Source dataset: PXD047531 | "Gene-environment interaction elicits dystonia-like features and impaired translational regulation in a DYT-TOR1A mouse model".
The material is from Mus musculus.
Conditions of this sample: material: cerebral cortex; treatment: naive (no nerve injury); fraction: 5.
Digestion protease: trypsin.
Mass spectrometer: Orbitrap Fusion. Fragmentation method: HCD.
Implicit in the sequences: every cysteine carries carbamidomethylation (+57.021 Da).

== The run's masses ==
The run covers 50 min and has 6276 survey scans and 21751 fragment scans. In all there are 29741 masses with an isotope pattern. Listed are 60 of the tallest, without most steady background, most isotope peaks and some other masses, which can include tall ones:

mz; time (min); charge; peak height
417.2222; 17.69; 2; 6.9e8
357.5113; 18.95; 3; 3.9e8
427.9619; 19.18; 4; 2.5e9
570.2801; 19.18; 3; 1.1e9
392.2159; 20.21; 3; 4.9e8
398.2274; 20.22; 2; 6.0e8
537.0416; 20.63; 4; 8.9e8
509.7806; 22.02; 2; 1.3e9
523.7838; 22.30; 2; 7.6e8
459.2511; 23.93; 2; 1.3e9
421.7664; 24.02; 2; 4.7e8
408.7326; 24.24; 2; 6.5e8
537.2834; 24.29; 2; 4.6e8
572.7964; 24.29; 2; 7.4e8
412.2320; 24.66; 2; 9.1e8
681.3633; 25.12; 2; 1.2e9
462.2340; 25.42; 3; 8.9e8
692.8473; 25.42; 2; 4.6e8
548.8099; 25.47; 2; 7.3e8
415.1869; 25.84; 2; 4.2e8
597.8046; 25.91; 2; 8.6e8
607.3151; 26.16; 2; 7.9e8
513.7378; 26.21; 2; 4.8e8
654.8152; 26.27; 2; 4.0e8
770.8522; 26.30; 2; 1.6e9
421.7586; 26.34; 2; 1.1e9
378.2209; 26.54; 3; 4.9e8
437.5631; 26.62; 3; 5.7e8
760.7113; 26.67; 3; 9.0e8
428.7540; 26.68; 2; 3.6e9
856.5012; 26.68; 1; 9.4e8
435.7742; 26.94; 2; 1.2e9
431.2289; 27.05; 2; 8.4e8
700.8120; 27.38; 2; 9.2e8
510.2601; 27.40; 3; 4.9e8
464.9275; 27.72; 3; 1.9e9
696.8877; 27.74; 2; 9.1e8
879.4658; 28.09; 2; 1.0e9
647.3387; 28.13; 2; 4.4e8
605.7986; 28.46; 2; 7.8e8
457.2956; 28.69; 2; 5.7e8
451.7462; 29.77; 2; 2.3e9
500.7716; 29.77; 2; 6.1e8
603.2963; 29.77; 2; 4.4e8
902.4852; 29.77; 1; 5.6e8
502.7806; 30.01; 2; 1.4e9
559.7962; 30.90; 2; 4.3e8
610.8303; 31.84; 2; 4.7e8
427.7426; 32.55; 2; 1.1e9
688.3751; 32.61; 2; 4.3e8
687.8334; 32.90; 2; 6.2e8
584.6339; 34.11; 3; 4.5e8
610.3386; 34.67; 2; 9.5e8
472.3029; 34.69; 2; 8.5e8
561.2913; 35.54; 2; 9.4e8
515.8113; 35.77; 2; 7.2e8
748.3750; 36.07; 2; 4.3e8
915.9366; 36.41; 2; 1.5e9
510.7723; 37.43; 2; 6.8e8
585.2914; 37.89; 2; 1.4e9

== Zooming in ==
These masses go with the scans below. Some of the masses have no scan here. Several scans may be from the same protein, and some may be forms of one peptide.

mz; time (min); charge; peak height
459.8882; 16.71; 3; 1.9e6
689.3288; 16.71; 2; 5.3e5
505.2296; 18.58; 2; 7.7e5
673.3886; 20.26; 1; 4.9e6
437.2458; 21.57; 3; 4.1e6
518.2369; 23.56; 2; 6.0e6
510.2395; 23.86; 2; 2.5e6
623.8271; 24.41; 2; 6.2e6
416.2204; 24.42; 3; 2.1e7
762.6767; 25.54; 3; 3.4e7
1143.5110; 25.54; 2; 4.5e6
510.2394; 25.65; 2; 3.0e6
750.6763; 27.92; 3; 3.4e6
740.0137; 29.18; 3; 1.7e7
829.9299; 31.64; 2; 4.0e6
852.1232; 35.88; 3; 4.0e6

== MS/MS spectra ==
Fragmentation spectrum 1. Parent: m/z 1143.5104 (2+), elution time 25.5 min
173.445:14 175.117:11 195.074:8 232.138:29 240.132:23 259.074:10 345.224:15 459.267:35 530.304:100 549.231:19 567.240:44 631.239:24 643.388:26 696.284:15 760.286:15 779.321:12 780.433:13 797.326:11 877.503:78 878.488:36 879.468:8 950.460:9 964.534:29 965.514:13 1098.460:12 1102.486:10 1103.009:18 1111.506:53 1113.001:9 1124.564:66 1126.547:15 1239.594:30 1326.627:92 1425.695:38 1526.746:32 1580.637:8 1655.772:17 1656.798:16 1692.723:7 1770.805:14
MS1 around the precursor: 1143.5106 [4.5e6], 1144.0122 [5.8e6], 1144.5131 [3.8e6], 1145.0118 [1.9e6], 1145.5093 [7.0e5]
Best candidate: (-17.03)-QM(+15.99)EKDETVSDCSPHIANIGR
ID confidence: high
Protein: F-actin-capping protein subunit beta (Capzb, P47757)
Annotation:
* 175.117 = y1
* 232.138 = y2
* 345.224 = y3
* 459.267 = y4
* 530.304 = y5
* 643.388 = y6
* 780.433 = y7
* 877.503 = y8
* 964.534 = y9
* 1124.564 = y10
* 1239.594 = y11
* 1326.627 = y12
* 1425.695 = y13
* 1526.746 = y14
* 1655.772 = y15
* 1770.805 = y16
* 259.074 = b2
* 631.239 = b5
* 760.286 = b6
* 195.074 = b2-CH4SO
* 567.240 = b5-CH4SO
* 696.284 = b6-CH4SO
* 797.326 = b7-CH4SO
* 1098.460 = b10-CH4SO
* 1692.723 = b15-CH4SO
* 1111.506 = p-CH4SO++

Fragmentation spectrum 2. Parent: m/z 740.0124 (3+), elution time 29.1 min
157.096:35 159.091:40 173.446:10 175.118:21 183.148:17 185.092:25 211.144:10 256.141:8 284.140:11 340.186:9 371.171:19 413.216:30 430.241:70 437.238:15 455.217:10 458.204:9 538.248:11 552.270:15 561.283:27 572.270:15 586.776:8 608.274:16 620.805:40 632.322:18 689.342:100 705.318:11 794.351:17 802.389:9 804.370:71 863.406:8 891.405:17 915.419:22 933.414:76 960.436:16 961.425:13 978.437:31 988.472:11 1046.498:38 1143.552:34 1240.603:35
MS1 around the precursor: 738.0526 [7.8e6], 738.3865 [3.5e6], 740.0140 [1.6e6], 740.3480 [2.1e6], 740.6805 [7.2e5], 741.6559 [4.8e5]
Best candidate: SPWSNKYDPPLEDGAMPSAR
ID confidence: high
Protein: F-actin-capping protein subunit beta (Capzb, P47757)
Annotation:
* 175.118 = y1
* 430.241 = y4
* 561.283 = y5
* 632.322 = y6
* 689.342 = y7
* 804.370 = y8
* 933.414 = y9
* 1046.498 = y10
* 1143.552 = y11
* 1240.603 = y12
* 620.805 = y12++
* 185.092 = b2
* 371.171 = b3
* 458.204 = b4
* 863.406 = b7
* 978.437 = b8
* 538.248 = b9++
* 586.776 = b10++
* 413.216 = y4-NH3
* 157.096 = a2
* 183.148 = int PL-CO
* 211.144 = int PL
* 284.140 = int PW
* 340.186 = int PLE
* 437.238 = int PPLE
* 455.217 = int PLED
* 552.270 = int PPLED
* 159.091 = Imm-W

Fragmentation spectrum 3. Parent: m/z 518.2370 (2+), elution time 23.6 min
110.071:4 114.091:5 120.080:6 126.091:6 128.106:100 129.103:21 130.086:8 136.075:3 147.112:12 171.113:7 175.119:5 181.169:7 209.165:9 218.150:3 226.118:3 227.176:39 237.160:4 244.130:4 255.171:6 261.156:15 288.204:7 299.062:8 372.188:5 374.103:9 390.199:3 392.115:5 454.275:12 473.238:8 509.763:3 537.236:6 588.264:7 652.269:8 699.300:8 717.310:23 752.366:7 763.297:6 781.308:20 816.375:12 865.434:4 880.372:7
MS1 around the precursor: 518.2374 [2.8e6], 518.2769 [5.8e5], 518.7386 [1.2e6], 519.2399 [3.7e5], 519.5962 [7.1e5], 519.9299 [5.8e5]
Best candidate: (+42.01)-LVEDM(+15.99)ENK
ID confidence: fairly high
Protein: F-actin-capping protein subunit beta (Capzb, P47757)
Annotation:
* 147.112 = y1
* 261.156 = y2
* 390.199 = y3
* 537.236 = y4
* 652.269 = y5
* 781.308 = y6
* 880.372 = y7
* 255.171 = b2
* 129.103 = y1-H2O
* 130.086 = y1-NH3
* 244.130 = y2-NH3
* 372.188 = y3-H2O
* 473.238 = y4-CH4SO
* 588.264 = y5-CH4SO
* 717.310 = y6-CH4SO
* 763.297 = y6-H2O
* 816.375 = y7-CH4SO
* 237.160 = b2-H2O
* 128.106 = a1
* 227.176 = a2
* 374.103 = int EDM(+15.99)-H2O
* 392.115 = int EDM(+15.99)

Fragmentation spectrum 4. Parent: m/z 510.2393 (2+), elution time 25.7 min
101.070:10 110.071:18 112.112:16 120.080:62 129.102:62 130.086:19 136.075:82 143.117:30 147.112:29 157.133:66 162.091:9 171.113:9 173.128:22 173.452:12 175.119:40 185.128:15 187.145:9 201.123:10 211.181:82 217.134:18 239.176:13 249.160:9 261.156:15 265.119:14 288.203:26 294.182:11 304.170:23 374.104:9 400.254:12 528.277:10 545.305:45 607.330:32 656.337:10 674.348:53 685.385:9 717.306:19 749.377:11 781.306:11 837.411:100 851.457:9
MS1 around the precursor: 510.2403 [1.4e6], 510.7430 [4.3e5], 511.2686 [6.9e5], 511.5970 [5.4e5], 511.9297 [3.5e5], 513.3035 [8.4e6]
Best candidate: (+26.02)-LVEDM(+15.99)ENK
ID confidence: low
Protein: F-actin-capping protein subunit beta (Capzb, P47757), if the peptide is right
Annotation:
* 147.112 = y1
* 261.156 = y2
* 781.306 = y6
* 239.176 = b2
* 129.102 = y1-H2O
* 130.086 = y1-NH3
* 717.306 = y6-CH4SO
* 112.112 = a1
* 211.181 = a2

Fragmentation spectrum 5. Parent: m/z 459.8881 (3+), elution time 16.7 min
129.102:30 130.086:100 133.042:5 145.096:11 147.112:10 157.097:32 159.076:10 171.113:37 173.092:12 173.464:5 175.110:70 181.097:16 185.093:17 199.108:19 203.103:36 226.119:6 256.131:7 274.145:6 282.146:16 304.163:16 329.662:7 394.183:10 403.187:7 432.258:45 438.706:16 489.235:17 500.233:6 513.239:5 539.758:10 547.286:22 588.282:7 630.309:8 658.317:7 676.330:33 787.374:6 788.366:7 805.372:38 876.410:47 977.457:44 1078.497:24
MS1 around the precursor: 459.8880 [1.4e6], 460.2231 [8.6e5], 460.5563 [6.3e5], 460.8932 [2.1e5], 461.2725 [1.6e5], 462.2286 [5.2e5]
Best candidate: TTPTTAEEDKER
ID confidence: high
Protein: m7GpppN-mRNA hydrolase NUDT17 (Nudt17, Q9CWD3)
Annotation:
* 304.163 = y2
* 432.258 = y3
* 547.286 = y4
* 274.145 = y4++
* 676.330 = y5
* 805.372 = y6
* 403.187 = y6++
* 876.410 = y7
* 438.706 = y7++
* 977.457 = y8
* 489.235 = y8++
* 1078.497 = y9
* 539.758 = y9++
* 588.282 = y10++
* 203.103 = b2
* 658.317 = y5-H2O
* 329.662 = y5-H2O++
* 394.183 = y6-H2O++
* 185.093 = b2-H2O
* 282.146 = b3-H2O
* 175.110 = a2
* 145.096 = int TA-CO
* 171.113 = int TP-CO
* 173.092 = int TA
* 181.097 = int TP-H2O
* 199.108 = int TP
* 500.233 = int PTTAE

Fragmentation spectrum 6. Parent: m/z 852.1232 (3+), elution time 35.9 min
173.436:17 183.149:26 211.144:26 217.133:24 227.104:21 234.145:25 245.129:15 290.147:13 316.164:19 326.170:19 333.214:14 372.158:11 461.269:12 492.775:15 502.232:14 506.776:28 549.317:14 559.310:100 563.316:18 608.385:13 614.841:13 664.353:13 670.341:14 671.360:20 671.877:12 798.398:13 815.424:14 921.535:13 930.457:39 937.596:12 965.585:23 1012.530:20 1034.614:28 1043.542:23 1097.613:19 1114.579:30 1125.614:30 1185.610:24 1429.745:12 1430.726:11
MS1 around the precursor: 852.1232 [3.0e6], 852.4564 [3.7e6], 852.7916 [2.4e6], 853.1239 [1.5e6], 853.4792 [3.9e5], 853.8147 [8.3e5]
Best candidate: LPIQRPLFCPFAALDQQPEVSK
ID confidence: high
Protein: m7GpppN-mRNA hydrolase NUDT17 (Nudt17, Q9CWD3)
Annotation:
* 234.145 = y2
* 333.214 = y3
* 559.310 = y5
* 815.424 = y7
* 930.457 = y8
* 1043.542 = y9
* 1114.579 = y10
* 1185.610 = y11
* 1429.745 = y13
* 211.144 = b2
* 608.385 = b5
* 965.585 = b8
* 1125.614 = b9
* 563.316 = b9++
* 670.341 = y6-NH3
* 798.398 = y7-NH3
* 183.149 = a2
* 937.596 = a8
* 217.133 = int PF-CO
* 227.104 = int PE
* 245.129 = int PF
* 316.164 = int PFA
* 326.170 = int PEV

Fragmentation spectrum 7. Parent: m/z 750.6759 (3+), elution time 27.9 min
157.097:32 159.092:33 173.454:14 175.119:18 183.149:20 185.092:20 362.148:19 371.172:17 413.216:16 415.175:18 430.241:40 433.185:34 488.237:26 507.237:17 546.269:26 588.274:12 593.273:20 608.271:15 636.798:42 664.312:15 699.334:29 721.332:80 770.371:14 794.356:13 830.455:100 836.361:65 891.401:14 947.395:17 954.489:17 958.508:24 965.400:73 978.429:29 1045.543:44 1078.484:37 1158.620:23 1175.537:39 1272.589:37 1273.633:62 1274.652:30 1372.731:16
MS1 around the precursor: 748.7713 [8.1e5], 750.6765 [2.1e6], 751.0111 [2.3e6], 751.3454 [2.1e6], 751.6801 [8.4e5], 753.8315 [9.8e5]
Relative to scan 2, the neutral mass is about 31.99 Da heavier. Shared peaks include scan 2's b2, b3, b8, y1 and y4. Shifted by that mass: that scan's y5 to 593.273, y6 to 664.312, y7 to 721.332, y8 to 836.361, y9 to 965.400.
Best candidate: SPWSNKYDPPLEDGAM(+31.99)PSAR
ID confidence: fairly high
Protein: F-actin-capping protein subunit beta (Capzb, P47757)
Annotation:
* 175.119 = y1
* 430.241 = y4
* 593.273 = y5
* 664.312 = y6
* 721.332 = y7
* 836.361 = y8
* 965.400 = y9
* 1078.484 = y10
* 1175.537 = y11
* 588.274 = y11++
* 1272.589 = y12
* 636.798 = y12++
* 185.092 = b2
* 371.172 = b3
* 978.429 = b8
* 413.216 = y4-NH3
* 947.395 = y9-H2O
* 157.097 = a2
* 159.092 = Imm-W

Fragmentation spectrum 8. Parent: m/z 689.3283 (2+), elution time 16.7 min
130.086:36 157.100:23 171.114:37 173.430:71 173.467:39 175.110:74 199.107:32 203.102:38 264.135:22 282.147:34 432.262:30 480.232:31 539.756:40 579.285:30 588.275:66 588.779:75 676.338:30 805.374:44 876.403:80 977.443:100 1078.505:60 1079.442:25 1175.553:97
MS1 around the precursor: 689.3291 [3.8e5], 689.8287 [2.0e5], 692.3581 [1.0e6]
Same neutral mass as scan 5, at another charge and at about the same time. Shared peaks include that scan's y3, y5, y6, y7, y8, y9, y9++ and y10++.
Best candidate: TTPTTAEEDKER
ID confidence: high
Protein: m7GpppN-mRNA hydrolase NUDT17 (Nudt17, Q9CWD3)
Annotation:
* 432.262 = y3
* 676.338 = y5
* 805.374 = y6
* 876.403 = y7
* 977.443 = y8
* 1078.505 = y9
* 539.756 = y9++
* 1175.553 = y10
* 588.275 = y10++
* 203.102 = b2
* 480.232 = y8-H2O++
* 579.285 = y10-H2O++
* 282.147 = b3-H2O
* 175.110 = a2
* 171.114 = int TP-CO
* 199.107 = int TP
* 588.779 = y10++ isotope

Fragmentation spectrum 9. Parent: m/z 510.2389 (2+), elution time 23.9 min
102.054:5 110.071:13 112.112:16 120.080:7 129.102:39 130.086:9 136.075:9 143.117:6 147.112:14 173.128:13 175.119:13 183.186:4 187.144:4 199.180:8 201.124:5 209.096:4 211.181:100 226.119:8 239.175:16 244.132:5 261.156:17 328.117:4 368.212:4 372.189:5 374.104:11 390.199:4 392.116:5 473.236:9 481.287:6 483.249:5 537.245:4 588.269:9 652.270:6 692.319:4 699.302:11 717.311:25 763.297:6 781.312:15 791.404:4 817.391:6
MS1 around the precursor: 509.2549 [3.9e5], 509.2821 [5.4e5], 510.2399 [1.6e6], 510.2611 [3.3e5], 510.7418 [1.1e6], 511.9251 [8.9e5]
Relative to scan 3, this peptide measures about 16.00 Da lighter. Shared peaks include that scan's y1, y2, y3, y5 and y6. Shifted by that mass: that scan's b2 to 239.175.
Best candidate: (+26.02)-LVEDM(+15.99)ENK
ID confidence: fairly high
Protein: F-actin-capping protein subunit beta (Capzb, P47757)
Annotation:
* 147.112 = y1
* 261.156 = y2
* 390.199 = y3
* 652.270 = y5
* 781.312 = y6
* 239.175 = b2
* 368.212 = b3
* 483.249 = b4
* 129.102 = y1-H2O
* 130.086 = y1-NH3
* 244.132 = y2-NH3
* 372.189 = y3-H2O
* 473.236 = y4-CH4SO
* 717.311 = y6-CH4SO
* 763.297 = y6-H2O
* 112.112 = a1
* 211.181 = a2
* 102.054 = Imm-E

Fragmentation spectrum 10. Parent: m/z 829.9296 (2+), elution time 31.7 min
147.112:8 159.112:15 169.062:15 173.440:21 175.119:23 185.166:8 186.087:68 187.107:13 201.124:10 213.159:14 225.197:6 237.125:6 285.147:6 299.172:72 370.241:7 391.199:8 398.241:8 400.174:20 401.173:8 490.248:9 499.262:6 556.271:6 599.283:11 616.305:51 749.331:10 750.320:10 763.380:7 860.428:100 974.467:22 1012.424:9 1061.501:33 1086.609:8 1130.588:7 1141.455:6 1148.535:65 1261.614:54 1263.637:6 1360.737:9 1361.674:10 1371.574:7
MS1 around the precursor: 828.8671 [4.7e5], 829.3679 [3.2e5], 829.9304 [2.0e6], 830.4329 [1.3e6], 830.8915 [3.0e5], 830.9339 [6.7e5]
Best candidate: GQLVLSSNPFPGASER
ID confidence: high
Protein: m7GpppN-mRNA hydrolase NUDT17 (Nudt17, Q9CWD3)
Annotation:
* 175.119 = y1
* 391.199 = y3
* 616.305 = y6
* 763.380 = y7
* 860.428 = y8
* 974.467 = y9
* 1061.501 = y10
* 1148.535 = y11
* 1261.614 = y12
* 186.087 = b2
* 299.172 = b3
* 398.241 = b4
* 599.283 = y6-NH3
* 169.062 = b2-NH3
* 185.166 = int LV-CO
* 201.124 = int LS
* 213.159 = int LV

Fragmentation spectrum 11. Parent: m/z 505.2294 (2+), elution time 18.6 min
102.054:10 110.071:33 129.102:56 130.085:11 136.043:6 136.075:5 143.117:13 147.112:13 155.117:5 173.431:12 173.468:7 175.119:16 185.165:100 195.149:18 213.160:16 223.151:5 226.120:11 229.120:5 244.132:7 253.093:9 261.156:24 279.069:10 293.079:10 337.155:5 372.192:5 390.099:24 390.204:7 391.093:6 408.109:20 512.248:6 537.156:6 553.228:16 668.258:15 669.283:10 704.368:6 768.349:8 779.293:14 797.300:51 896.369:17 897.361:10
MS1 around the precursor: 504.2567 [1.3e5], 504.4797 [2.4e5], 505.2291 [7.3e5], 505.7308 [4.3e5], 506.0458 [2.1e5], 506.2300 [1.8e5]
Best candidate: LVEDM(+31.99)ENK
ID confidence: fairly high
Protein: F-actin-capping protein subunit beta (Capzb, P47757)
Annotation:
* 147.112 = y1
* 261.156 = y2
* 553.228 = y4
* 668.258 = y5
* 797.300 = y6
* 896.369 = y7
* 213.160 = b2
* 129.102 = y1-H2O
* 130.085 = y1-NH3
* 244.132 = y2-NH3
* 372.192 = y3-H2O
* 779.293 = y6-H2O
* 195.149 = b2-H2O
* 185.165 = a2
* 229.120 = int VE
* 293.079 = int M(+31.99)E
* 390.099 = int EDM(+31.99)-H2O
* 408.109 = int EDM(+31.99)
* 102.054 = Imm-E

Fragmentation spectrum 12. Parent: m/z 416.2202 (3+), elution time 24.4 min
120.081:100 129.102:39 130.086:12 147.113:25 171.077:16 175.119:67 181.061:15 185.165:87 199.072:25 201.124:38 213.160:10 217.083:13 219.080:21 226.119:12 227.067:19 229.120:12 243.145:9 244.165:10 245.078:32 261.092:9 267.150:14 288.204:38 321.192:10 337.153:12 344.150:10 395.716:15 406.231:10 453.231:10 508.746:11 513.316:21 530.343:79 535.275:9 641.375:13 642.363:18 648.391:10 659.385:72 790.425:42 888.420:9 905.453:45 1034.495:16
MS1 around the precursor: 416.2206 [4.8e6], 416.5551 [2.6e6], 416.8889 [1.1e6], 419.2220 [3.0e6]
Relative to scan 11, the neutral mass is about 237.19 Da heavier. Recurring here: scan 11's b2. Moved by the same mass: scan 11's y4 to 790.425 (y6 here), y5 to 905.453 (y7 here), y6 to 1034.495 (y8 here).
Best candidate: LVEDMENKIR
ID confidence: high
Protein: F-actin-capping protein subunit beta (Capzb, P47757)
Annotation:
* 175.119 = y1
* 288.204 = y2
* 530.343 = y4
* 659.385 = y5
* 790.425 = y6
* 395.716 = y6++
* 905.453 = y7
* 453.231 = y7++
* 1034.495 = y8
* 213.160 = b2
* 513.316 = y4-NH3
* 641.375 = y5-H2O
* 642.363 = y5-NH3
* 321.192 = y5-H2O++
* 888.420 = y7-NH3
* 508.746 = y8-H2O++
* 185.165 = a2
* 201.124 = int VE-CO
* 217.083 = int ED-CO
* 227.067 = int ED-H2O
* 229.120 = int VE
* 243.145 = int NK
* 245.078 = int ED
* 261.092 = int ME

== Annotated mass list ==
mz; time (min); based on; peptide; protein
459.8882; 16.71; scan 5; TTPTTAEEDKER; Nudt17
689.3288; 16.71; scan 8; TTPTTAEEDKER; Nudt17
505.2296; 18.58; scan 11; LVEDM(+31.99)ENK; Capzb
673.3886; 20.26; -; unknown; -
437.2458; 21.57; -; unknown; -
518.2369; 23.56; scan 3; (+42.01)-LVEDM(+15.99)ENK; Capzb
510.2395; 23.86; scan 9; (+26.02)-LVEDM(+15.99)ENK; Capzb
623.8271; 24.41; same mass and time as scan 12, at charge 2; LVEDMENKIR; Capzb
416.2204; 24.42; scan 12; LVEDMENKIR; Capzb
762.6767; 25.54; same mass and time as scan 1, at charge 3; (-17.03)-QM(+15.99)EKDETVSDCSPHIANIGR; Capzb
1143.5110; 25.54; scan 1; (-17.03)-QM(+15.99)EKDETVSDCSPHIANIGR; Capzb
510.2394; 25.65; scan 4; (+26.02)-LVEDM(+15.99)ENK (only a guess); Capzb, if the peptide is right
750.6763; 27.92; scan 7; SPWSNKYDPPLEDGAM(+31.99)PSAR; Capzb
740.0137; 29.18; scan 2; SPWSNKYDPPLEDGAMPSAR; Capzb
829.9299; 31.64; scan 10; GQLVLSSNPFPGASER; Nudt17
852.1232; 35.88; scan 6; LPIQRPLFCPFAALDQQPEVSK; Nudt17

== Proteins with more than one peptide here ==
- Scans 1, 2, 3, 7, 9, 11 and 12: 4 peptides of F-actin-capping protein subunit beta (Capzb, P47757). These scans cover residues 73-92 and 196-225 of its 277 residues. Scan 4 may belong here too.
- Scans 5, 6, 8 and 10: 3 peptides of m7GpppN-mRNA hydrolase NUDT17 (Nudt17, Q9CWD3). These scans cover residues 45-82 and 267-278 of its 296 residues.